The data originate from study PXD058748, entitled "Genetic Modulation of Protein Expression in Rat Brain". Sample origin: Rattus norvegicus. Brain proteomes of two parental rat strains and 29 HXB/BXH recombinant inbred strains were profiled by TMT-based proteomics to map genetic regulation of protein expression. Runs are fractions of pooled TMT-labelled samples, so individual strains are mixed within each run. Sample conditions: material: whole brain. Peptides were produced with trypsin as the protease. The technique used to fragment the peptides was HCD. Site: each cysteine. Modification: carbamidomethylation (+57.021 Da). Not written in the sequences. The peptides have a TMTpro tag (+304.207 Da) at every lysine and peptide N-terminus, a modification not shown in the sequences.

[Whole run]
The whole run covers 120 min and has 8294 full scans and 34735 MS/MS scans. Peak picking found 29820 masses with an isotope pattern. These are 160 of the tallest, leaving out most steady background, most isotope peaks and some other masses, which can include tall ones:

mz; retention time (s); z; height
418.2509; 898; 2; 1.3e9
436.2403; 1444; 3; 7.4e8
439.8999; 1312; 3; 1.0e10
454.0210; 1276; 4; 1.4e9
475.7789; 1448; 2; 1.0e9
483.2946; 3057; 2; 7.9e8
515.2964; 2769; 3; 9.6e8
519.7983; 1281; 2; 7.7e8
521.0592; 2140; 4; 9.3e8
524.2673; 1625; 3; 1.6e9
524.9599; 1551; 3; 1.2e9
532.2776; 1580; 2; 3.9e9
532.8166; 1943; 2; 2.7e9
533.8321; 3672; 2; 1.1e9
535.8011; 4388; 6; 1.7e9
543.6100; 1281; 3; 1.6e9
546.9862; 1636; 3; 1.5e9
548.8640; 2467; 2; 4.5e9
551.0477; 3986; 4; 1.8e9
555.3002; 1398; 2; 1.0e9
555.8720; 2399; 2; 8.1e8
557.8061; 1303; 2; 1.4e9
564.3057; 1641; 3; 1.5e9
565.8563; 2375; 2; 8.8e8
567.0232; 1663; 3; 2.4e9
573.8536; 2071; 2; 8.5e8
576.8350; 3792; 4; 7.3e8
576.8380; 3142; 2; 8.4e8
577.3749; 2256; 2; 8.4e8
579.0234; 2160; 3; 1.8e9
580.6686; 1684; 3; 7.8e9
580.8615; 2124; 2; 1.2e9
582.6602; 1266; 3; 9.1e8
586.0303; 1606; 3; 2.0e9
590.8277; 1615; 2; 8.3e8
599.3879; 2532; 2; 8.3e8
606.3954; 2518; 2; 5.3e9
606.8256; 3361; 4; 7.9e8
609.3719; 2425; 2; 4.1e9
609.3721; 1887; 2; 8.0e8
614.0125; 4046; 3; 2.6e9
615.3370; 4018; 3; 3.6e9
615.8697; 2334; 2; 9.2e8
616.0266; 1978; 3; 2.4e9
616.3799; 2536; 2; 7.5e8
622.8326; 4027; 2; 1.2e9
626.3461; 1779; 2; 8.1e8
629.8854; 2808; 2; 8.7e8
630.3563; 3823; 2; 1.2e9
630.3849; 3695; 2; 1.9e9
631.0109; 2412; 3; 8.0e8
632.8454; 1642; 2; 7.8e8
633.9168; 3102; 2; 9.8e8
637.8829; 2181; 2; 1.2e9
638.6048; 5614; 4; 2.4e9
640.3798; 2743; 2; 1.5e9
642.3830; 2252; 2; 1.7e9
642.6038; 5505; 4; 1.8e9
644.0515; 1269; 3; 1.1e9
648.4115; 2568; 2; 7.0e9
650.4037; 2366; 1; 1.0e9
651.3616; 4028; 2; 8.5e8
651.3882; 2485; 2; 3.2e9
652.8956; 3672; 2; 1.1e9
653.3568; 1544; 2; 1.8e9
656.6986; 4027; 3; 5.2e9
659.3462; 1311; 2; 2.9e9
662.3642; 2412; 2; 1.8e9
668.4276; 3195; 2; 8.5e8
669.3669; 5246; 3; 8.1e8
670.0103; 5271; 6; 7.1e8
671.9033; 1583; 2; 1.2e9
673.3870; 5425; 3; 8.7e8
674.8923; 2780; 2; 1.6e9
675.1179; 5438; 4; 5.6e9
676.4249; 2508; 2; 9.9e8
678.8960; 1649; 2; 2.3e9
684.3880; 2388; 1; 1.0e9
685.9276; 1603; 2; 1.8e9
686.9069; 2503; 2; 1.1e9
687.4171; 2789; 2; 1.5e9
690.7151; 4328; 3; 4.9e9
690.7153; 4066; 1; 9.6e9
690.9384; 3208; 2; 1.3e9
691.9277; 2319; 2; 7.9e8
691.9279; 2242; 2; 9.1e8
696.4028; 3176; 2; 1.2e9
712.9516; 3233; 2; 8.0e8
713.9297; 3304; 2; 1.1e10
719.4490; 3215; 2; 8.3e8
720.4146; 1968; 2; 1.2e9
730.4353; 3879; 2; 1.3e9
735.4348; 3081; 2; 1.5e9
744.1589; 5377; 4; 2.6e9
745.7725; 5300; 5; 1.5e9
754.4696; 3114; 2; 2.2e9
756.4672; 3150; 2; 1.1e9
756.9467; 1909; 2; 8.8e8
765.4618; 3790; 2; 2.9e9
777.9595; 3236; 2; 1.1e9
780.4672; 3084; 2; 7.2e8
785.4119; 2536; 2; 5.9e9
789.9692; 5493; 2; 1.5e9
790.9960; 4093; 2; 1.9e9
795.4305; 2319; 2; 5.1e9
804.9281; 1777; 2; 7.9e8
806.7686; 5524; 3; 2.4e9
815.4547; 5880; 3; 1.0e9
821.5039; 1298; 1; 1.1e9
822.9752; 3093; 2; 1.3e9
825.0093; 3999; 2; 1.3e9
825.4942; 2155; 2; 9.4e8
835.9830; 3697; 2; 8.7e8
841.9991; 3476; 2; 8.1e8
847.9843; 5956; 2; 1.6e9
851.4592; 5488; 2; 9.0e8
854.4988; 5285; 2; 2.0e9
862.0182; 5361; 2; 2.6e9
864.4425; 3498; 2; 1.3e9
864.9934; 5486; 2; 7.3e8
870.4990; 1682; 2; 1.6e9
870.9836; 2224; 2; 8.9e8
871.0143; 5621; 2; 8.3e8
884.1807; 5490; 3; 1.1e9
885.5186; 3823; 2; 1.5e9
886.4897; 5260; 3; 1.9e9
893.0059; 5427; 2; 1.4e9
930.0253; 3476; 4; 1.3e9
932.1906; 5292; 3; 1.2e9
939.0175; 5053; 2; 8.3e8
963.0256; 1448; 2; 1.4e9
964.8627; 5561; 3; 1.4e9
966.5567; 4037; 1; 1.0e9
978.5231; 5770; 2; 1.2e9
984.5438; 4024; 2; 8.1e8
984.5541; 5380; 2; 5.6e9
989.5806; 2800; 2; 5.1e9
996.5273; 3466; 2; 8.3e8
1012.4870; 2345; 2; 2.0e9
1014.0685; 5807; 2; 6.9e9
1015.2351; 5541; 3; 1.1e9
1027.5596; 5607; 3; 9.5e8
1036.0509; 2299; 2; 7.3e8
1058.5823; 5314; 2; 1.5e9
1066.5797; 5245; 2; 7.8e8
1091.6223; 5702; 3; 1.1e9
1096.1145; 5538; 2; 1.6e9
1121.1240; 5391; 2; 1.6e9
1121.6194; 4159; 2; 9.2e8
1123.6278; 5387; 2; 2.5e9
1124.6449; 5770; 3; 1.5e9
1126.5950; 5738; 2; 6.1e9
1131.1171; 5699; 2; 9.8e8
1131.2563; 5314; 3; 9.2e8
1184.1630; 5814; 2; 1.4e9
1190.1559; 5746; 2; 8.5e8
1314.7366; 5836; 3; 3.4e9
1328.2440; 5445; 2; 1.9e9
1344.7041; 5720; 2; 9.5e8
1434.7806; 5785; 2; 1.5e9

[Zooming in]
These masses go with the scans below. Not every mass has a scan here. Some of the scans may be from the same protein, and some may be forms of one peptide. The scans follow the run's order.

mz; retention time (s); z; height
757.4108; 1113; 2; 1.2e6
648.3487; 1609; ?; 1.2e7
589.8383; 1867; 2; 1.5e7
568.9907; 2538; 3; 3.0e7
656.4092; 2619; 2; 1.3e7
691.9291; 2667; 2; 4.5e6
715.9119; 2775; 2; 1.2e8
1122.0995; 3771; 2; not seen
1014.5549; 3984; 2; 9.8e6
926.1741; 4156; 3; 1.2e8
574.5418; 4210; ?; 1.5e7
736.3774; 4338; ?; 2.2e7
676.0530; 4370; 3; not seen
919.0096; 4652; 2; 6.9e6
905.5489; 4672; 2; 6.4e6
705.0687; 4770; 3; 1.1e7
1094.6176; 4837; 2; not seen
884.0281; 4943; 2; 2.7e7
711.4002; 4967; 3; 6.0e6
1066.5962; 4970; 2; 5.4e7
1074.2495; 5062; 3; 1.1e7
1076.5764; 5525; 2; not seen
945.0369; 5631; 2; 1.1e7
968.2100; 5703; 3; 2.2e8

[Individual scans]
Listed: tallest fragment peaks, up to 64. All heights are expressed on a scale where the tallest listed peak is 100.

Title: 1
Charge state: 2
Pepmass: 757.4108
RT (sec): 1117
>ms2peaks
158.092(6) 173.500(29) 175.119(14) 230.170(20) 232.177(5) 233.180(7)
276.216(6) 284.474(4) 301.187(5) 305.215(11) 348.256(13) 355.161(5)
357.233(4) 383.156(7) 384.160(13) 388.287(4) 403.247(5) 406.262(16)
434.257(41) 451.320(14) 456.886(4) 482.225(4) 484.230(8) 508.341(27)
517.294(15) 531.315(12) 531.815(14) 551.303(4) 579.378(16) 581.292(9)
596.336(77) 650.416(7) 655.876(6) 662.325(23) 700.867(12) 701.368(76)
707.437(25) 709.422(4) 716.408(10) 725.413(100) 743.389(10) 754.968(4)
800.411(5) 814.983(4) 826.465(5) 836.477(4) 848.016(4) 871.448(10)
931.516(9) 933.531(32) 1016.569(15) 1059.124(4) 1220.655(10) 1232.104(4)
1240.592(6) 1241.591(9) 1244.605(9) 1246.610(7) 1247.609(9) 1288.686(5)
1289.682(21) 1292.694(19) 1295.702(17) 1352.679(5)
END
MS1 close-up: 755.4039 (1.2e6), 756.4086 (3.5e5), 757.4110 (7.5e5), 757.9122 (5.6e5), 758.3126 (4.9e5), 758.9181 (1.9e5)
Call: EM[Oxidation]PEGAAGK
Estimated confidence: 0.99
Source protein: Very long chain fatty acid elongase 2 (Elovl2, D4A612)
Fragment annotation: 305.215 = intact tag | 355.161 = PEGA internal | 406.262 = a1 | 434.257 = b1 | 451.320 = y1 | 508.341 = y2 | 517.294 = b2-CH4SO | 579.378 = y3 | 581.292 = b2 | 650.416 = y4 | 707.437 = y5 | 725.413 = prec-CH4SO 2+ | 743.389 = b4-CH4SO | 800.411 = b5-CH4SO | 836.477 = y6 | 871.448 = b6-CH4SO | 933.531 = y7 | 1016.569 = y8-CH4SO

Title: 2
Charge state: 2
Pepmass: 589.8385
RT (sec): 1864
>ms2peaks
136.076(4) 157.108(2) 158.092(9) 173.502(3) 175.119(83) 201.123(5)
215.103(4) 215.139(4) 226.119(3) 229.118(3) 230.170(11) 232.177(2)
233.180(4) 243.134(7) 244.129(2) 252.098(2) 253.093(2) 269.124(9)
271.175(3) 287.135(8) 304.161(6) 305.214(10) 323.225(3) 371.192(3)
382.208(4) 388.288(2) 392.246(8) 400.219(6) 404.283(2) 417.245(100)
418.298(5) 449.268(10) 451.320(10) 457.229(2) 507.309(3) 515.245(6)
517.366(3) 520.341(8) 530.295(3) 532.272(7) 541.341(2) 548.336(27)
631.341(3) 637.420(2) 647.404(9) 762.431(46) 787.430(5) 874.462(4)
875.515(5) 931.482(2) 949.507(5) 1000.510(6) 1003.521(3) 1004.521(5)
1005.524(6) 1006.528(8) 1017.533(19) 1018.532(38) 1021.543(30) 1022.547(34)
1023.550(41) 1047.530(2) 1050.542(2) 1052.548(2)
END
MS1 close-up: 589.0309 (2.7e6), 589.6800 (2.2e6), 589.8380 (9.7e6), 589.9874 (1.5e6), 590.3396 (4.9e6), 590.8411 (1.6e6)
Call: SGVVDLER
Estimated confidence: 0.99
Source protein: MIA SH3 domain ER export factor 3 (Mia3, A0ABK0LMS4)
Fragment annotation: 157.108 = y1-H2O | 158.092 = y1-NH3 | 175.119 = y1 | 201.123 = DL-CO internal | 215.103 = VD internal | 215.139 = LE-CO internal | 229.118 = DL internal | 243.134 = LE internal | 287.135 = y2-NH3 | 304.161 = y2 | 305.214 = intact tag | 371.192 = GVVD internal | 392.246 = b1 | 400.219 = y3-NH3 | 417.245 = y3 | 449.268 = b2 | 457.229 = VDLE internal | 515.245 = y4-NH3 | 520.341 = a3 | 532.272 = y4 | 548.336 = b3 | 631.341 = y5 | 647.404 = b4 | 762.431 = b5 | 787.430 = y7 | 875.515 = b6

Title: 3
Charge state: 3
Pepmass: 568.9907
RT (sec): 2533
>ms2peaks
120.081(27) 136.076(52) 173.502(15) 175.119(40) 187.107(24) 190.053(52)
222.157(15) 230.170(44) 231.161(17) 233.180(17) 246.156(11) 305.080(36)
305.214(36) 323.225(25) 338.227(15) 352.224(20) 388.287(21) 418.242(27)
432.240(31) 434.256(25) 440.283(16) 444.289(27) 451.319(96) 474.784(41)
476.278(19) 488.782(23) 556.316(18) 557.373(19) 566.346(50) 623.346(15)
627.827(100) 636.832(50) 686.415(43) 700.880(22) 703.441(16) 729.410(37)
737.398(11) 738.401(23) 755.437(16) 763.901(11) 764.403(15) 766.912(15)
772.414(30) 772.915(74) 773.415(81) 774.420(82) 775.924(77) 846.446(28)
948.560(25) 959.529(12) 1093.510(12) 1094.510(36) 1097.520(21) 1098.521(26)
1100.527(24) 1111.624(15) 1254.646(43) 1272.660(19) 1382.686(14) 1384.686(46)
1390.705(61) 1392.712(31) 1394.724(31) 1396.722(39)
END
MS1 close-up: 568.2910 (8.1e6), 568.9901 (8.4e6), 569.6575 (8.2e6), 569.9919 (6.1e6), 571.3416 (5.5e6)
Call: RLECLYDK
Estimated confidence: 0.99
Source protein: Protein transport protein Sec31A (Sec31a, Q9Z2Q1)
Fragment annotation: 136.076 = imm(Y) | 231.161 = b1 2+ | 305.214 = intact tag | 352.224 = b3 2+ | 432.240 = b4 2+ | 451.319 = y1 | 488.782 = b5 2+ | 557.373 = b2-NH3 | 566.346 = y2 | 627.827 = b7 2+ | 686.415 = b3-NH3 | 703.441 = b3 | 729.410 = y3 | 846.446 = b4-NH3 | 959.529 = b5-NH3 | 1254.646 = b7

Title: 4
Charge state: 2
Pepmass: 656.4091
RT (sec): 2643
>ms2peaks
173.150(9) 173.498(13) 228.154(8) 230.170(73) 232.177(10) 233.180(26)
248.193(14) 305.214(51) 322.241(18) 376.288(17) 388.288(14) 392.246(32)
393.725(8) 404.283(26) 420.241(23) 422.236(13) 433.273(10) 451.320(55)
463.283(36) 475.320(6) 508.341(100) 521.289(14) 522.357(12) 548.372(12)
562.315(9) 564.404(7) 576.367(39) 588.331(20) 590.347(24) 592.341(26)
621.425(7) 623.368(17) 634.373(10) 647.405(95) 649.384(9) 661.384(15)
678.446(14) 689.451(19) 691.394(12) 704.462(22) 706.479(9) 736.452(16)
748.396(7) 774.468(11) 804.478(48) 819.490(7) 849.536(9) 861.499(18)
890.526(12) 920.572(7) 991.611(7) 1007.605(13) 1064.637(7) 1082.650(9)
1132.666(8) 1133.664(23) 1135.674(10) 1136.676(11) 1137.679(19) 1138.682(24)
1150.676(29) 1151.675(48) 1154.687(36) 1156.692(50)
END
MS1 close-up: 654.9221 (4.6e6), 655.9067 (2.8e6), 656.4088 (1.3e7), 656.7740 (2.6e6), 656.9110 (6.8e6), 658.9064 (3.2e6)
Call: SLADIGK
Estimated confidence: 0.25
Not ruled out: DTLGLGK 0.15; DTLGIGK 0.15
Fragment annotation, taking the likeliest candidate: 305.214 = intact tag | 392.246 = b1 | 451.320 = y1 | 508.341 = y2 | 548.372 = a3 | 576.367 = b3 | 621.425 = y3 | 647.405 = prec-H2O 2+ | 691.394 = b4 | 736.452 = y4 | 804.478 = b5 | 861.499 = b6 | 920.572 = y6

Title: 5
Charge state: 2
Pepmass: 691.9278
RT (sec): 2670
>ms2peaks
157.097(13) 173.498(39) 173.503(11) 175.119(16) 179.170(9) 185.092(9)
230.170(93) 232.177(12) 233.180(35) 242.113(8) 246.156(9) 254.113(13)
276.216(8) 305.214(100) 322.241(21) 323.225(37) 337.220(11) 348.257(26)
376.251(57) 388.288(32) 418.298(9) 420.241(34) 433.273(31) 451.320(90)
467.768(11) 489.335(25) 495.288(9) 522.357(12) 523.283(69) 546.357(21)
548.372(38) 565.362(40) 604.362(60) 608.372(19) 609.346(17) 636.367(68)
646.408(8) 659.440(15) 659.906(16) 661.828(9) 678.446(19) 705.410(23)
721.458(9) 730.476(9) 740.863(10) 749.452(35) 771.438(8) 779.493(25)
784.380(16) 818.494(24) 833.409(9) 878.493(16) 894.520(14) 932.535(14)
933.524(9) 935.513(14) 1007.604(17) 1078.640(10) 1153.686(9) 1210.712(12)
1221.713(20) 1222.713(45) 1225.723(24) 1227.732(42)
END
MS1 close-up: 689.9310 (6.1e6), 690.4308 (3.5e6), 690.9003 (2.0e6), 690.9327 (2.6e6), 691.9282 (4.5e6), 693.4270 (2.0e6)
Call: ALDTLNK
Estimated confidence: 0.99
Source protein: Cell division cycle protein 27 homolog (Cdc27, Q4V8A2)
Fragment annotation: 305.214 = intact tag | 348.257 = a1 | 376.251 = b1 | 451.320 = y1 | 489.335 = b2 | 565.362 = y2 | 604.362 = b3 | 678.446 = y3 | 705.410 = b4 | 779.493 = y4 | 818.494 = b5 | 894.520 = y5 | 932.535 = b6 | 1007.604 = y6

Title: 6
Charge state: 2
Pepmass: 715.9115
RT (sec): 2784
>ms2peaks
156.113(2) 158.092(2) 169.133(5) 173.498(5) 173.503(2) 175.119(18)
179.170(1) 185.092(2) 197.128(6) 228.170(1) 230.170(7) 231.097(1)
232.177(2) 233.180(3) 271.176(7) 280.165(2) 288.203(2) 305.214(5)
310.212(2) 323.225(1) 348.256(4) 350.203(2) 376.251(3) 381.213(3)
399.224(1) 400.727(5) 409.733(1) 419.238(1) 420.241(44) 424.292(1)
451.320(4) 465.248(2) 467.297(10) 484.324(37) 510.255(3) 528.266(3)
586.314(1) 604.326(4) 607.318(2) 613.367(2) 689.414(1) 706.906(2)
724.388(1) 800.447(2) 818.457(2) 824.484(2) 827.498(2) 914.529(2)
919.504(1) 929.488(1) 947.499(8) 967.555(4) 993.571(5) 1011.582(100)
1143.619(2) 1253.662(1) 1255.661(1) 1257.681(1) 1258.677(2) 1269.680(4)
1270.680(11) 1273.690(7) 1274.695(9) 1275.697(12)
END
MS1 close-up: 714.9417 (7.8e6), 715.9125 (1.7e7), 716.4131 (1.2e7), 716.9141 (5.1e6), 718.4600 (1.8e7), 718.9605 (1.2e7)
Call: DPSLTEPVIR
Estimated confidence: 0.99
Source protein: Serine/threonine-protein phosphatase 2A 56 kDa regulatory subunit (Ppp2r5e, A0ABK0LBC2)
Fragment annotation: 158.092 = y1-NH3 | 169.133 = PV-CO internal | 175.119 = y1 | 185.092 = PS internal | 197.128 = PV internal | 231.097 = TE internal | 271.176 = y2-NH3 | 288.203 = y2 | 305.214 = intact tag | 310.212 = PVI internal | 399.224 = PSLT internal | 420.241 = b1 | 467.297 = y4-NH3 | 484.324 = y4 | 528.266 = PSLTE internal | 586.314 = b3-H2O | 604.326 = b3 | 613.367 = y5 | 706.906 = prec-H2O 2+ | 800.447 = b5-H2O | 818.457 = b5 | 827.498 = y7 | 914.529 = y8 | 919.504 = a6 | 929.488 = b6-H2O | 947.499 = b6 | 993.571 = y9-H2O | 1011.582 = y9 | 1143.619 = b8

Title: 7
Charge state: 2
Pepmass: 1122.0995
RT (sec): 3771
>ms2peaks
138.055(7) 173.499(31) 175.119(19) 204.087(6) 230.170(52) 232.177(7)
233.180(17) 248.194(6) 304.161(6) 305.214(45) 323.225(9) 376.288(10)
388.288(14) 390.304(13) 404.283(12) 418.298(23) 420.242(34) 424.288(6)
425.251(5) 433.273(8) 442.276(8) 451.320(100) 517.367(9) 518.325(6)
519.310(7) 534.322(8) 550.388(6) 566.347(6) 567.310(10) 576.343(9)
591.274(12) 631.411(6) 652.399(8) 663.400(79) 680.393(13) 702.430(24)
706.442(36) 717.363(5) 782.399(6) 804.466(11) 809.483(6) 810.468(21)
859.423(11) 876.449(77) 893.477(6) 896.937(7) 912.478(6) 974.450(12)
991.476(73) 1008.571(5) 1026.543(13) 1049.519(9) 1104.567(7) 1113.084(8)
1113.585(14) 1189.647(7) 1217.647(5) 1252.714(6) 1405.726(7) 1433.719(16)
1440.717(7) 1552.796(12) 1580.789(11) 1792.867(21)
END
Call: DRANDDLLSEFPDK
Estimated confidence: 0.90
Source protein: Disks large homolog 4 (Dlg4, P31016)
Fragment annotation: 305.214 = intact tag | 420.242 = b1 | 451.320 = y1 | 566.347 = y2 | 576.343 = b2 | 663.400 = y3 | 717.363 = b10 2+ | 810.468 = y4 | 859.423 = b5-NH3 | 876.449 = b5 | 896.937 = b13 2+ | 912.478 = y13 2+ | 974.450 = b6-NH3 | 991.476 = b6 | 1026.543 = y6 | 1104.567 = b7 | 1113.084 = prec-H2O 2+ | 1113.585 = prec-NH3 2+ | 1189.647 = a8 | 1217.647 = b8 | 1252.714 = y8 | 1405.726 = a10 | 1433.719 = b10 | 1552.796 = a11 | 1580.789 = b11 | 1792.867 = b13

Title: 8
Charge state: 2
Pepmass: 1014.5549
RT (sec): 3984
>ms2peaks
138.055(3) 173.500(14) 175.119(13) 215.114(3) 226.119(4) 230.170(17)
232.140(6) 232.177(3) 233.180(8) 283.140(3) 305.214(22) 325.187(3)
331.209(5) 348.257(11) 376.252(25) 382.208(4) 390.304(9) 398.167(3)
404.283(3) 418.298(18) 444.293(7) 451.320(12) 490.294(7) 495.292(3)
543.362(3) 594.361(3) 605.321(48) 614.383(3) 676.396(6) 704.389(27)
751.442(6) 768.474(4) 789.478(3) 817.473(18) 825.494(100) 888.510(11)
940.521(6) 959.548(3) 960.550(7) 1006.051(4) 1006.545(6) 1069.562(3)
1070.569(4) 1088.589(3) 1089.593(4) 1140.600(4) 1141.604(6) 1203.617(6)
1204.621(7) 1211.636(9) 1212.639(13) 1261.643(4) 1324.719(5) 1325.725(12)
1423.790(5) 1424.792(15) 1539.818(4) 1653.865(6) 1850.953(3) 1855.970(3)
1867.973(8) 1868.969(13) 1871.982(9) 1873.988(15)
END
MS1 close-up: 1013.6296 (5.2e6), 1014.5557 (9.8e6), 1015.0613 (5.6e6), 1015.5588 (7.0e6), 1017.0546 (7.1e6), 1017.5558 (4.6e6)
Call: ANDVIAAEDGPQVLVGR
Estimated confidence: 0.99
Source protein: Membrane-associated phosphatidylinositol transfer protein 3 (Pitpnm3, M0RDK4)
Fragment annotation: 175.119 = y1 | 215.114 = y2-NH3 | 226.119 = PQ internal | 232.140 = y2 | 283.140 = GPQ internal | 305.214 = intact tag | 325.187 = PQV internal | 331.209 = y3 | 348.257 = a1 | 376.252 = b1 | 382.208 = GPQV internal | 398.167 = DGPQ internal | 444.293 = y4 | 490.294 = b2 | 543.362 = y5 | 594.361 = PQVLVG internal | 605.321 = b3 | 676.396 = a4 | 704.389 = b4 | 751.442 = y7-NH3 | 768.474 = y7 | 789.478 = a5 | 817.473 = b5 | 825.494 = y8 | 888.510 = b6 | 940.521 = y9 | 959.548 = b7 | 1006.051 = prec-NH3 2+ | 1006.545 = prec-NH3 2+ 13C | 1069.562 = y10 | 1088.589 = b8 | 1089.593 = b8 13C | 1140.600 = y11 | 1141.604 = y11 13C | 1203.617 = b9 | 1204.621 = b9 13C | 1211.636 = y12 | 1212.639 = y12 13C | 1324.719 = y13 | 1423.790 = y14

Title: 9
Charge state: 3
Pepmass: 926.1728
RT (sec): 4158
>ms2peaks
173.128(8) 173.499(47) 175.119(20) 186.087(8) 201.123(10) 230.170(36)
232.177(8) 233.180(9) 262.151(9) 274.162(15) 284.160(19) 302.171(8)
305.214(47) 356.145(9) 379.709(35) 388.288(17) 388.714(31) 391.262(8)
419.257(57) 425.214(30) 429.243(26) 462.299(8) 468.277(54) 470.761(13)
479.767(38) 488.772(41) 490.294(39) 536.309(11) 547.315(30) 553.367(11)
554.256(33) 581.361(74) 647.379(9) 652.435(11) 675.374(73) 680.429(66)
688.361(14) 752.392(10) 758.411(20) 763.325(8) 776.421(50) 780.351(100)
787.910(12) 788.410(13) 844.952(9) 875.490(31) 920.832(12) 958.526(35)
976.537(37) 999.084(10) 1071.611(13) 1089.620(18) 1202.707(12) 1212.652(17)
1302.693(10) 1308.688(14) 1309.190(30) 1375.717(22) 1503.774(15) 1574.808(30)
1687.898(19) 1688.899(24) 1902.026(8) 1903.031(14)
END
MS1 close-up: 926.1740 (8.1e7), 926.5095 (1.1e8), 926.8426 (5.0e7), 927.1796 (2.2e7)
Call: NAGQTVTIIAQYKPEEYSR
Estimated confidence: 0.99
Source protein: Disks large homolog 4 (Dlg4, P31016)
Fragment annotation: 173.128 = TV-CO internal | 175.119 = y1 | 186.087 = GQ internal | 201.123 = TV internal | 262.151 = y2 | 284.160 = TVT-H2O internal | 302.171 = TVT internal | 305.214 = intact tag | 356.145 = PEE internal | 391.262 = a1 | 419.257 = b1 | 425.214 = y3 | 462.299 = a2 | 490.294 = b2 | 547.315 = b3 | 554.256 = y4 | 647.379 = a4 | 675.374 = b4 | 688.361 = y8 2+ | 752.392 = y9 2+ | 758.411 = b5-H2O | 763.325 = y6-NH3 | 776.421 = b5 | 780.351 = y6 | 787.910 = y10 2+ | 788.410 = y10 2+ 13C | 875.490 = b6 | 958.526 = b7-H2O | 976.537 = b7 | 999.084 = b13 2+ | 1071.611 = b8-H2O | 1089.620 = b8 | 1202.707 = b9 | 1212.652 = y7 | 1375.717 = y8 | 1503.774 = y9 | 1574.808 = y10 | 1687.898 = y11 | 1688.899 = y11 13C | 1902.026 = y13 | 1903.031 = y13 13C

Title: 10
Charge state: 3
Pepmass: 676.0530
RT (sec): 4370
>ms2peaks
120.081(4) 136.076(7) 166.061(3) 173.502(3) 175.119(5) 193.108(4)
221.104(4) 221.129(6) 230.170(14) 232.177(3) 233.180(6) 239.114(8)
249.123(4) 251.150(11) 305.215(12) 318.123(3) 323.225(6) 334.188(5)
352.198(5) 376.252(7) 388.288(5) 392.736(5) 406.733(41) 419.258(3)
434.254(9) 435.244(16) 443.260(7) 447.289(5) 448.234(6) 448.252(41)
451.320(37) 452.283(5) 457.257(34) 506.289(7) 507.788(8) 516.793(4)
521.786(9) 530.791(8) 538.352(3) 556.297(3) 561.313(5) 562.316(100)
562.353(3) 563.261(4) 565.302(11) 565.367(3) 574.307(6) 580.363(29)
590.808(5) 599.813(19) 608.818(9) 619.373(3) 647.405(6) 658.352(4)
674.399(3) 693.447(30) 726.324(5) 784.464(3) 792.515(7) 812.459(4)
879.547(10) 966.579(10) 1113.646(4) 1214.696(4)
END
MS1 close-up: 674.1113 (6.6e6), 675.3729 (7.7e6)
Call: AADIHTFSSVLEK
Estimated confidence: 0.99
Source protein: Membrane-associated phosphatidylinositol transfer protein 3 (Pitpnm3, M0RDK4)
Fragment annotation: 120.081 = imm(F) | 221.104 = HT-H2O internal | 221.129 = TF-CO internal | 239.114 = HT internal | 249.123 = TF internal | 251.150 = IH internal | 305.215 = intact tag | 334.188 = IHT-H2O internal | 352.198 = IHT internal | 376.252 = b1 | 406.733 = b5 2+ | 447.289 = b2 | 448.252 = b6-H2O 2+ | 451.320 = y1 | 457.257 = b6 2+ | 521.786 = b7-H2O 2+ | 530.791 = b7 2+ | 562.316 = b3 | 562.353 = y2-H2O | 565.302 = b8-H2O 2+ | 574.307 = b8 2+ | 580.363 = y2 | 608.818 = b9-H2O 2+ | 658.352 = b10-H2O 2+ | 693.447 = y3 | 784.464 = a5 | 792.515 = y4 | 812.459 = b5 | 879.547 = y5 | 966.579 = y6 | 1113.646 = y7 | 1214.696 = y8

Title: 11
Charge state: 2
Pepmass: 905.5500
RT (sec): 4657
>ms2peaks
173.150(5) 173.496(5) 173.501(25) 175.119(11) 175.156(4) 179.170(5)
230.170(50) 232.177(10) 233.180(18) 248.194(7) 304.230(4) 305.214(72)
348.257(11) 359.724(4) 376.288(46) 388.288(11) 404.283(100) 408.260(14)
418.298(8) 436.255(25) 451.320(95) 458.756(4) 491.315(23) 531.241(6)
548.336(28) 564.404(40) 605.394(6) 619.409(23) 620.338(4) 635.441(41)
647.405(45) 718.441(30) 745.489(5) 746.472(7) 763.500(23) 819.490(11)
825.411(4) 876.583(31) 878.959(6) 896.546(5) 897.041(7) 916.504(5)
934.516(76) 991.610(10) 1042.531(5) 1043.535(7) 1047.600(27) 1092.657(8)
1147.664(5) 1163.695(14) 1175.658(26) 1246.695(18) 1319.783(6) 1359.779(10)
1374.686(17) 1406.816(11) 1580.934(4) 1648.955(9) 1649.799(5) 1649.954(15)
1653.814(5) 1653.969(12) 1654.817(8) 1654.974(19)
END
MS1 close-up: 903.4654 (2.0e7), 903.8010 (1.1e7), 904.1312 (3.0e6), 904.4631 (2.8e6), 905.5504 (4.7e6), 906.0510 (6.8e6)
Call: VSGVATDIQALK
Estimated confidence: 0.99
Source protein: Breakpoint cluster region protein (Bcr, F1LXF1)
Fragment annotation: 305.214 = intact tag | 376.288 = a1 | 404.283 = b1 | 451.320 = y1 | 491.315 = b2 | 548.336 = b3 | 564.404 = y2 | 619.409 = a4 | 635.441 = y3 | 647.405 = b4 | 718.441 = b5 | 745.489 = y4-H2O | 746.472 = y4-NH3 | 763.500 = y4 | 819.490 = b6 | 876.583 = y5 | 896.546 = prec-H2O 2+ | 897.041 = prec-NH3 2+ | 916.504 = b7-H2O | 934.516 = b7 | 991.610 = y6 | 1047.600 = b8 | 1092.657 = y7 | 1147.664 = a9 | 1163.695 = y8 | 1175.658 = b9 | 1246.695 = b10 | 1319.783 = y10 | 1359.779 = b11 | 1406.816 = y11

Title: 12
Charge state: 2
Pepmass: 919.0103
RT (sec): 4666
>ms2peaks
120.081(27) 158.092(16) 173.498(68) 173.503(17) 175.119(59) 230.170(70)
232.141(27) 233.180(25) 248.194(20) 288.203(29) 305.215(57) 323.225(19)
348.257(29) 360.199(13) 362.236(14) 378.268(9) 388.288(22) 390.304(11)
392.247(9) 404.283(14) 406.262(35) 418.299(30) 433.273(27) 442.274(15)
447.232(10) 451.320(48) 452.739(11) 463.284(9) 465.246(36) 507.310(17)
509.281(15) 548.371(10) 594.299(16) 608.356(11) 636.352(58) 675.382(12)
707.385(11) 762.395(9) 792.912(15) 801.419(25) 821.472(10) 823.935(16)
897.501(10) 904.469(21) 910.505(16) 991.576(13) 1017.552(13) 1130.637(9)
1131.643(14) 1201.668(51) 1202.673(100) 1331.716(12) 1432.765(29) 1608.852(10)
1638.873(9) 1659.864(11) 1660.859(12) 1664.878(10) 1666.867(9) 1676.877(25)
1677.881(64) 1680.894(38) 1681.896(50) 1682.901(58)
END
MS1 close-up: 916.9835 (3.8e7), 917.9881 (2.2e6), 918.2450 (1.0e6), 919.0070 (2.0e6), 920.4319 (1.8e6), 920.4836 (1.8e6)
Call: TTEPNGLLLFSQGR
Estimated confidence: 0.99
Source protein: Neurexin-2 (Nrxn2, Q63374)
Fragment annotation: 120.081 = imm(F) | 158.092 = y1-NH3 | 175.119 = y1 | 232.141 = y2 | 305.215 = intact tag | 360.199 = y3 | 378.268 = a1 | 406.262 = b1 | 447.232 = y4 | 507.310 = b2 | 594.299 = y5 | 608.356 = a3 | 636.352 = b3 | 707.385 = y6 | 904.469 = b6 | 910.505 = prec-NH3 2+ | 1017.552 = b7 | 1130.637 = b8 | 1201.668 = y11

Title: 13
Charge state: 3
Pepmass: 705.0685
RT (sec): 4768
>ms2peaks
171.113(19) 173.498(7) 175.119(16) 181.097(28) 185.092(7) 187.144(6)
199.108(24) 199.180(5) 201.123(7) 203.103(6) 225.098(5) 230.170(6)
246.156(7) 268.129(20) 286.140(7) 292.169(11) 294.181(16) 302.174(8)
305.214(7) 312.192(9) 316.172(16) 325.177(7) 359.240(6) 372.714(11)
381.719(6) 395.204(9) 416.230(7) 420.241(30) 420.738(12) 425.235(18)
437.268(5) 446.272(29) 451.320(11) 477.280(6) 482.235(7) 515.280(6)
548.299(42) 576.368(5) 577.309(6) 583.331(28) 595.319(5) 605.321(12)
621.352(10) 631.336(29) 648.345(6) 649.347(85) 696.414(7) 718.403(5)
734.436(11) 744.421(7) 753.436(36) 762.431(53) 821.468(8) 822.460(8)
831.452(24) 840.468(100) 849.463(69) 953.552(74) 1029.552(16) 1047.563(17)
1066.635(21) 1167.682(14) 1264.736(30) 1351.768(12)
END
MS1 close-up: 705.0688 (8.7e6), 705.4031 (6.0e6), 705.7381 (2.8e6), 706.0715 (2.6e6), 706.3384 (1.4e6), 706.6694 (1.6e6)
Call: DQTLSPTIISGLHSIAR
Estimated confidence: 0.99
Source protein: Protein transport protein Sec31A (Sec31a, Q9Z2Q1)
Fragment annotation: 171.113 = GL internal | 175.119 = y1 | 181.097 = PT-H2O internal | 185.092 = SP internal | 199.108 = PT internal | 201.123 = LS internal | 225.098 = HS internal | 246.156 = y2 | 268.129 = SPT-H2O internal | 286.140 = SPT internal | 292.169 = y5 2+ | 294.181 = PTI-H2O internal | 305.214 = intact tag | 312.192 = PTI internal | 359.240 = y3 | 395.204 = SGLH internal | 420.241 = b1 | 420.738 = y8 2+ | 446.272 = y4 | 477.280 = y9 2+ | 548.299 = b2 | 583.331 = y5 | 621.352 = a3 | 631.336 = b3-H2O | 649.347 = b3 | 696.414 = y6 | 734.436 = a4 | 744.421 = b4-H2O | 753.436 = y7 | 762.431 = b4 | 821.468 = a5 | 822.460 = y8-H2O | 831.452 = b5-H2O | 840.468 = y8 | 849.463 = b5 | 953.552 = y9 | 1029.552 = b7-H2O | 1047.563 = b7 | 1066.635 = y10 | 1167.682 = y11 | 1264.736 = y12 | 1351.768 = y13

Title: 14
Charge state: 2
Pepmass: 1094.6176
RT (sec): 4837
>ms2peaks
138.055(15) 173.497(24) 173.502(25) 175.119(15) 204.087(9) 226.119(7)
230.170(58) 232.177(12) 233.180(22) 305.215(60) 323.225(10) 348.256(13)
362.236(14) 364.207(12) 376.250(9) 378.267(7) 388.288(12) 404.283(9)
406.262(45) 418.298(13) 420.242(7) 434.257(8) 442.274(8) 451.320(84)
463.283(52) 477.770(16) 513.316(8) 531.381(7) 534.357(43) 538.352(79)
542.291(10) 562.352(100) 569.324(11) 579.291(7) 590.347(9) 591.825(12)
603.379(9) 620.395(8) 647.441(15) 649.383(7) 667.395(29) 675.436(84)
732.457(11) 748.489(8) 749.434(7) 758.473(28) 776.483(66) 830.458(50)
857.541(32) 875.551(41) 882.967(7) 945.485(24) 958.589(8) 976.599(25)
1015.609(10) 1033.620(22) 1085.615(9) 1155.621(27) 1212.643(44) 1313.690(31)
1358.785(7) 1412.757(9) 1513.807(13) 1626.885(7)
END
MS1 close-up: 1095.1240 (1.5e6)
Call: TGVLTVTGPLDYESK
Estimated confidence: 0.99
Source protein: Protocadherin Fat 2 (Fat2, O88277)
Fragment annotation: 305.215 = intact tag | 378.267 = a1 | 406.262 = b1 | 451.320 = y1 | 463.283 = b2 | 534.357 = a3 | 538.352 = y2 | 562.352 = b3 | 647.441 = a4 | 649.383 = y3-H2O | 667.395 = y3 | 675.436 = b4 | 748.489 = a5 | 758.473 = b5-H2O | 776.483 = b5 | 830.458 = y4 | 857.541 = b6-H2O | 875.551 = b6 | 945.485 = y5 | 958.589 = b7-H2O | 976.599 = b7 | 1015.609 = b8-H2O | 1033.620 = b8 | 1085.615 = prec-H2O 2+ | 1155.621 = y7 | 1212.643 = y8 | 1313.690 = y9 | 1358.785 = b11 | 1412.757 = y10 | 1513.807 = y11 | 1626.885 = y12

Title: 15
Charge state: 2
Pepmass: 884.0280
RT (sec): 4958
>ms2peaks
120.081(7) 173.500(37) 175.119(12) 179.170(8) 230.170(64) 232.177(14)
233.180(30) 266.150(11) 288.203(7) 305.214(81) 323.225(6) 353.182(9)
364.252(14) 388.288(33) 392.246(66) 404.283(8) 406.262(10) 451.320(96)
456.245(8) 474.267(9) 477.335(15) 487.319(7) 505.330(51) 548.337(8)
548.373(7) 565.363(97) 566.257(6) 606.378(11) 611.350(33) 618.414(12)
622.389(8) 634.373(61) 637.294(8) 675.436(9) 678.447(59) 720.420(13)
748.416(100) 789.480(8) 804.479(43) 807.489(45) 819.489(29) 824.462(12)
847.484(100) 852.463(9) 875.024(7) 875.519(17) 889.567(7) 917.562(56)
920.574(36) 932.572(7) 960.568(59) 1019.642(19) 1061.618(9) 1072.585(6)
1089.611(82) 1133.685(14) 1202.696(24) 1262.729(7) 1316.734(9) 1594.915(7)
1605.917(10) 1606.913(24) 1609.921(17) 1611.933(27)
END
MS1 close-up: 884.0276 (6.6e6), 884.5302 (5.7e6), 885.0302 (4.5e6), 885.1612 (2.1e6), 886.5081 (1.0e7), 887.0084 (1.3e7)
Call: SLENVLEINK
Estimated confidence: 0.99
Source protein: Disks large homolog 4 (Dlg4, P31016)
Fragment annotation: 305.214 = intact tag | 364.252 = a1 | 392.246 = b1 | 451.320 = y1 | 456.245 = LENV internal | 477.335 = a2 | 487.319 = b2-H2O | 505.330 = b2 | 548.337 = y2-NH3 | 565.363 = y2 | 606.378 = a3 | 634.373 = b3 | 678.447 = y3 | 720.420 = a4 | 748.416 = b4 | 789.480 = y4-H2O | 807.489 = y4 | 819.489 = a5 | 847.484 = b5 | 875.024 = prec-H2O 2+ | 875.519 = prec-NH3 2+ | 920.574 = y5 | 932.572 = a6 | 960.568 = b6 | 1019.642 = y6 | 1061.618 = a7 | 1072.585 = b7-NH3 | 1089.611 = b7 | 1133.685 = y7 | 1202.696 = b8 | 1262.729 = y8 | 1316.734 = b9

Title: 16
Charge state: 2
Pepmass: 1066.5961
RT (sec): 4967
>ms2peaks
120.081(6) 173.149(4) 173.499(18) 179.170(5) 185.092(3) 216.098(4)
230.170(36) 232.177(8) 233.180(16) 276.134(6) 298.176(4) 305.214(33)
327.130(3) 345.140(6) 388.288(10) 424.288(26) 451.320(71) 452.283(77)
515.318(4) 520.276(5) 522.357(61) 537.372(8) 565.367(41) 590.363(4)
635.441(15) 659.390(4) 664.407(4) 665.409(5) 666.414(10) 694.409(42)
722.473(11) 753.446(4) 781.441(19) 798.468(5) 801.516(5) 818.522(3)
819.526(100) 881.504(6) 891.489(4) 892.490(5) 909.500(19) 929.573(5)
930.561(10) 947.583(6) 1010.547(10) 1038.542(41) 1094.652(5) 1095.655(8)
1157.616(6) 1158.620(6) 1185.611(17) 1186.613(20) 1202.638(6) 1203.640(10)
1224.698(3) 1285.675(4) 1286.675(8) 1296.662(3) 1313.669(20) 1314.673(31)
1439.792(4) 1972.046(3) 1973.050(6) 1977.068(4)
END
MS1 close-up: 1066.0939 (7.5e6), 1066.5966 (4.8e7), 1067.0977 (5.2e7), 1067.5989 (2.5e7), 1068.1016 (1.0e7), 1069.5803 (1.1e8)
Call: FLESQEFQPSIAK
Estimated confidence: 0.99
Source protein: Serine/threonine-protein phosphatase 2A 56 kDa regulatory subunit (Ppp2r5e, A0ABK0LBC2)
Fragment annotation: 120.081 = imm(F) | 185.092 = PS internal | 216.098 = SQ internal | 276.134 = FQ internal | 298.176 = PSI internal | 305.214 = intact tag | 327.130 = ESQ-H2O internal | 345.140 = ESQ internal | 424.288 = a1 | 451.320 = y1 | 452.283 = b1 | 522.357 = y2 | 537.372 = a2 | 565.367 = b2 | 635.441 = y3 | 666.414 = a3 | 694.409 = b3 | 722.473 = y4 | 753.446 = a4 | 781.441 = b4 | 801.516 = y5-H2O | 819.526 = y5 | 881.504 = a5 | 891.489 = b5-H2O | 909.500 = b5 | 929.573 = y6-H2O | 930.561 = y6-NH3 | 947.583 = y6 | 1010.547 = a6 | 1038.542 = b6 | 1094.652 = y7 | 1157.616 = a7 | 1158.620 = a7 13C | 1185.611 = b7 | 1186.613 = b7 13C | 1285.675 = a8 | 1313.669 = b8 | 1314.673 = b8 13C

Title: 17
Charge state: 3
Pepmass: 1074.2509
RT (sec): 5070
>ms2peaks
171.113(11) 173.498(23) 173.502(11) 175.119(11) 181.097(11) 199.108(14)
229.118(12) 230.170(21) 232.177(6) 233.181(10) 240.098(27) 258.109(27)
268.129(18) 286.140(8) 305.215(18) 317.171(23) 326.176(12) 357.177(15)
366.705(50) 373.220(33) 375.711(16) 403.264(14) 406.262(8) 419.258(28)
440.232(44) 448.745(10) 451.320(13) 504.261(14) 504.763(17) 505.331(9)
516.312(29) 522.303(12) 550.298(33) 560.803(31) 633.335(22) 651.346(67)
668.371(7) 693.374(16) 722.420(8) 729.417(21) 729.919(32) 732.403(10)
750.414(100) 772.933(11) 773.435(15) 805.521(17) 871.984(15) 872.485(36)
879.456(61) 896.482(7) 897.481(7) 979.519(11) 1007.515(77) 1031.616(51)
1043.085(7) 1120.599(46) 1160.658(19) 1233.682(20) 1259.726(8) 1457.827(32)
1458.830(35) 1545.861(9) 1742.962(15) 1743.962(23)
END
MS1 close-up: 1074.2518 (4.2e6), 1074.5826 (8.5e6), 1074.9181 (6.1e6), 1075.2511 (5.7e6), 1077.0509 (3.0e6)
Call: NMTVEQLLTGSPTSPTVEPEKPTR
Estimated confidence: 0.99
Source protein: (E3-independent) E2 ubiquitin-conjugating enzyme (Ube2o, A0A8I6A0W6)
Fragment annotation: 171.113 = PT-CO internal | 175.119 = y1 | 181.097 = PT-H2O internal | 199.108 = PT internal | 229.118 = VE internal | 240.098 = EQ-H2O internal | 258.109 = EQ internal | 268.129 = SPT-H2O internal | 286.140 = SPT internal | 305.215 = intact tag | 357.177 = VEQ internal | 373.220 = y3 | 403.264 = y4 2+ | 419.258 = b1 | 516.312 = y6 2+ | 522.303 = a2 | 550.298 = b2 | 633.335 = b3-H2O | 651.346 = b3 | 722.420 = a4 | 729.417 = y10 2+ | 729.919 = y10 2+ 13C | 732.403 = b4-H2O | 750.414 = b4 | 772.933 = y11 2+ | 773.435 = y11 2+ 13C | 805.521 = y4 | 871.984 = y13 2+ | 879.456 = b5 | 979.519 = a6 | 1007.515 = b6 | 1031.616 = y6 | 1120.599 = b7 | 1160.658 = y7 | 1233.682 = b8 | 1259.726 = y8 | 1457.827 = y10 | 1458.830 = y10 13C | 1742.962 = y13 | 1743.962 = y13 13C

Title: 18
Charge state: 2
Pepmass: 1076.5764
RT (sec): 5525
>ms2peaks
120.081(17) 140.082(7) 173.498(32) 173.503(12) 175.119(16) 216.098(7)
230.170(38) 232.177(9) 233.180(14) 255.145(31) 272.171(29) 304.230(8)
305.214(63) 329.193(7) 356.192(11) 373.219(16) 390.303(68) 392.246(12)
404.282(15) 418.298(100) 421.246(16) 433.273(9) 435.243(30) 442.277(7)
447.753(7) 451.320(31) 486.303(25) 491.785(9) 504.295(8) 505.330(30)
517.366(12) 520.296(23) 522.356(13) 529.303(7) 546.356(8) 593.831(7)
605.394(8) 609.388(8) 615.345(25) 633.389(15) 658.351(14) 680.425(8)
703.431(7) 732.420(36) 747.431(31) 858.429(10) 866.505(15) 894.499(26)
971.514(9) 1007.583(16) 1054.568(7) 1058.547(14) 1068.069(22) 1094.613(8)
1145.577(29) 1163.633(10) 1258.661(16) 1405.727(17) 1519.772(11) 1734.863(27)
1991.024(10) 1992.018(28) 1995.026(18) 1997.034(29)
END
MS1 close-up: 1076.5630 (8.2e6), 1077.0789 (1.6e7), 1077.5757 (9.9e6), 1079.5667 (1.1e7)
Call: ISQNFLSSINEEITPR
Estimated confidence: 0.99
Source protein: Breakpoint cluster region protein (Bcr, F1LXF1)
Fragment annotation: 120.081 = imm(F) | 175.119 = y1 | 216.098 = SQ internal | 255.145 = y2-NH3 | 272.171 = y2 | 305.214 = intact tag | 356.192 = y3-NH3 | 373.219 = y3 | 390.303 = a1 | 418.298 = b1 | 486.303 = y4 | 505.330 = b2 | 605.394 = a3 | 615.345 = y5 | 633.389 = b3 | 747.431 = b4 | 858.429 = y7 | 866.505 = a5 | 894.499 = b5 | 971.514 = y8 | 1007.583 = b6 | 1058.547 = y9 | 1068.069 = prec-NH3 2+ | 1094.613 = b7 | 1145.577 = y10 | 1163.633 = b8-H2O | 1258.661 = y11 | 1405.727 = y12 | 1519.772 = y13 | 1734.863 = y15

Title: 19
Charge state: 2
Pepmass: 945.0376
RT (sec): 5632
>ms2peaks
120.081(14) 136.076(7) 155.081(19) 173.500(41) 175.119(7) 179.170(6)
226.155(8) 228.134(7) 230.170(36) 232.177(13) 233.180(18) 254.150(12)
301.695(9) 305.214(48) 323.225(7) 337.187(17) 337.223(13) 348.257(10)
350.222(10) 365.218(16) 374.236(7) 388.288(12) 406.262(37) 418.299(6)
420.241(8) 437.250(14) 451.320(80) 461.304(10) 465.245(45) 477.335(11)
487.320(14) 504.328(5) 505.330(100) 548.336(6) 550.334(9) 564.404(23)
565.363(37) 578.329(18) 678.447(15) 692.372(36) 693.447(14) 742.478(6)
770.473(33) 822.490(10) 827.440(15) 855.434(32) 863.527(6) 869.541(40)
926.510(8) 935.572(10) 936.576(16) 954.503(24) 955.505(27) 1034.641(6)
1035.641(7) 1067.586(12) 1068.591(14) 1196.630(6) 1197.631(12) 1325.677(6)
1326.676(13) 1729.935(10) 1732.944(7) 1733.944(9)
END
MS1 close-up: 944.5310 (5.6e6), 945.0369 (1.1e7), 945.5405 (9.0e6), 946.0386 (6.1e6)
Call: CLNYVLEELK
Estimated confidence: 0.99
Source protein: Proline dehydrogenase (Prodh, F1MAR6)
Fragment annotation: 136.076 = imm(Y) | 305.214 = intact tag | 437.250 = a1 | 451.320 = y1 | 465.245 = b1 | 550.334 = a2 | 564.404 = y2 | 578.329 = b2 | 692.372 = b3 | 693.447 = y3 | 822.490 = y4 | 827.440 = a4 | 855.434 = b4 | 926.510 = a5 | 935.572 = y5 | 954.503 = b5 | 955.505 = b5 13C | 1034.641 = y6 | 1035.641 = y6 13C | 1067.586 = b6 | 1068.591 = b6 13C | 1196.630 = b7 | 1325.677 = b8

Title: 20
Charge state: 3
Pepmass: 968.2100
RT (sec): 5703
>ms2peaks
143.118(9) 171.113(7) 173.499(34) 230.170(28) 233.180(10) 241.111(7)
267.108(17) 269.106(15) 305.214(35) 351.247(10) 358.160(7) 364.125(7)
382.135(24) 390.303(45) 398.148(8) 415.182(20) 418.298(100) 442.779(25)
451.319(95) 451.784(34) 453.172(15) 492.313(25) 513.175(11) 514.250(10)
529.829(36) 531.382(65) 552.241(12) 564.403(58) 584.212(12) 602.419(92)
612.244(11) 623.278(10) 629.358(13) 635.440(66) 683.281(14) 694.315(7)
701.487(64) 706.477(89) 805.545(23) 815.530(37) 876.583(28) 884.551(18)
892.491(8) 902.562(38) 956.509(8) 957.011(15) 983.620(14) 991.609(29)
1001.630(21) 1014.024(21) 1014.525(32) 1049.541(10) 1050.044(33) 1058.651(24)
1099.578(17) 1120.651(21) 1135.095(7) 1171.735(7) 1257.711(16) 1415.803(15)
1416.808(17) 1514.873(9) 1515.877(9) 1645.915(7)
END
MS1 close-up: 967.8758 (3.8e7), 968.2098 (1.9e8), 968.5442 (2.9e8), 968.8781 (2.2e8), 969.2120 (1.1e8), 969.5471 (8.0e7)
Call: ILAVNSVGLEDVMHEDAVAALK
Estimated confidence: 0.99
Source protein: Disks large homolog 4 (Dlg4, P31016)
Fragment annotation: 143.118 = AV-CO internal | 171.113 = AV internal | 241.111 = MH-CO internal | 267.108 = HE internal | 269.106 = MH internal | 305.214 = intact tag | 358.160 = LED internal | 364.125 = HED-H2O internal | 382.135 = HED internal | 390.303 = a1 | 398.148 = MHE internal | 415.182 = GLED internal | 418.298 = b1 | 451.319 = y1 | 453.172 = HEDA internal | 513.175 = MHED internal | 531.382 = b2 | 564.403 = y2 | 602.419 = b3 | 629.358 = y9 2+ | 635.440 = y3 | 701.487 = b4 | 706.477 = y4 | 805.545 = y5 | 815.530 = b5 | 876.583 = y6 | 884.551 = b6-H2O | 902.562 = b6 | 956.509 = b15 2+ | 957.011 = b15 2+ 13C | 983.620 = b7-H2O | 991.609 = y7 | 1001.630 = b7 | 1014.024 = b16 2+ | 1014.525 = b16 2+ 13C | 1049.541 = b17 2+ | 1058.651 = b8 | 1120.651 = y8 | 1171.735 = b9 | 1257.711 = y9 | 1415.803 = b11 | 1416.808 = b11 13C | 1514.873 = b12 | 1515.877 = b12 13C | 1645.915 = b13

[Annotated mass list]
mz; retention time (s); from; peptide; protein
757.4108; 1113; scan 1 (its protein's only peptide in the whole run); EM[Oxidation]PEGAAGK; Elovl2 (rests on one peptide)
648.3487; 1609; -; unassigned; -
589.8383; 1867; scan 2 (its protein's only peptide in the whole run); SGVVDLER; Mia3 (rests on one peptide)
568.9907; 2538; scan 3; RLECLYDK; Sec31a
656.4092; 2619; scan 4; SLADIGK (only a guess); -
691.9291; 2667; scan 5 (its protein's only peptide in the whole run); ALDTLNK; Cdc27 (rests on one peptide)
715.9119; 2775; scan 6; DPSLTEPVIR; Ppp2r5e
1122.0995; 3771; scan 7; DRANDDLLSEFPDK; Dlg4
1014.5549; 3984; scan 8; ANDVIAAEDGPQVLVGR; Pitpnm3
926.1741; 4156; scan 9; NAGQTVTIIAQYKPEEYSR; Dlg4
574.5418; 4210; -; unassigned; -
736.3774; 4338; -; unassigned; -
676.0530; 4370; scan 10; AADIHTFSSVLEK; Pitpnm3
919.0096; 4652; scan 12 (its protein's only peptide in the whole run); TTEPNGLLLFSQGR; Nrxn2 (rests on one peptide)
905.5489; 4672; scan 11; VSGVATDIQALK; Bcr
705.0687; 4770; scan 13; DQTLSPTIISGLHSIAR; Sec31a
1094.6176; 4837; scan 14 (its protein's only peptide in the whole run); TGVLTVTGPLDYESK; Fat2 (rests on one peptide)
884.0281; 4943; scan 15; SLENVLEINK; Dlg4
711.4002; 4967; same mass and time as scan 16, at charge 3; FLESQEFQPSIAK; Ppp2r5e
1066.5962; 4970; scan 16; FLESQEFQPSIAK; Ppp2r5e
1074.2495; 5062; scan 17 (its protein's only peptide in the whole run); NMTVEQLLTGSPTSPTVEPEKPTR; Ube2o (rests on one peptide)
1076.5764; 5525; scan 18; ISQNFLSSINEEITPR; Bcr
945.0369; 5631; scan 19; CLNYVLEELK; Prodh
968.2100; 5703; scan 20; ILAVNSVGLEDVMHEDAVAALK; Dlg4

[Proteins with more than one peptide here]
- Scans 3 and 13: 2 peptides of Protein transport protein Sec31A (Sec31a, Q9Z2Q1). These scans cover residues 1178-1185 and 1188-1204 of its 1249 residues.
- Scans 6 and 16: 2 peptides of Serine/threonine-protein phosphatase 2A 56 kDa regulatory subunit (Ppp2r5e, A0ABK0LBC2). These scans cover residues 161-173 and 295-304 of its 496 residues.
- Scans 7, 9, 15 and 20: 4 peptides of Disks large homolog 4 (Dlg4, P31016). These scans cover residues 212-233, 381-399, 545-558 and 654-663 of its 724 residues.
- Scans 8 and 10: 2 peptides of Membrane-associated phosphatidylinositol transfer protein 3 (Pitpnm3, M0RDK4). These scans cover residues 151-163 and 638-654 of its 974 residues.
- Scans 11 and 18: 2 peptides of Breakpoint cluster region protein (Bcr, F1LXF1). These scans cover residues 679-694 and 1090-1101 of its 1270 residues.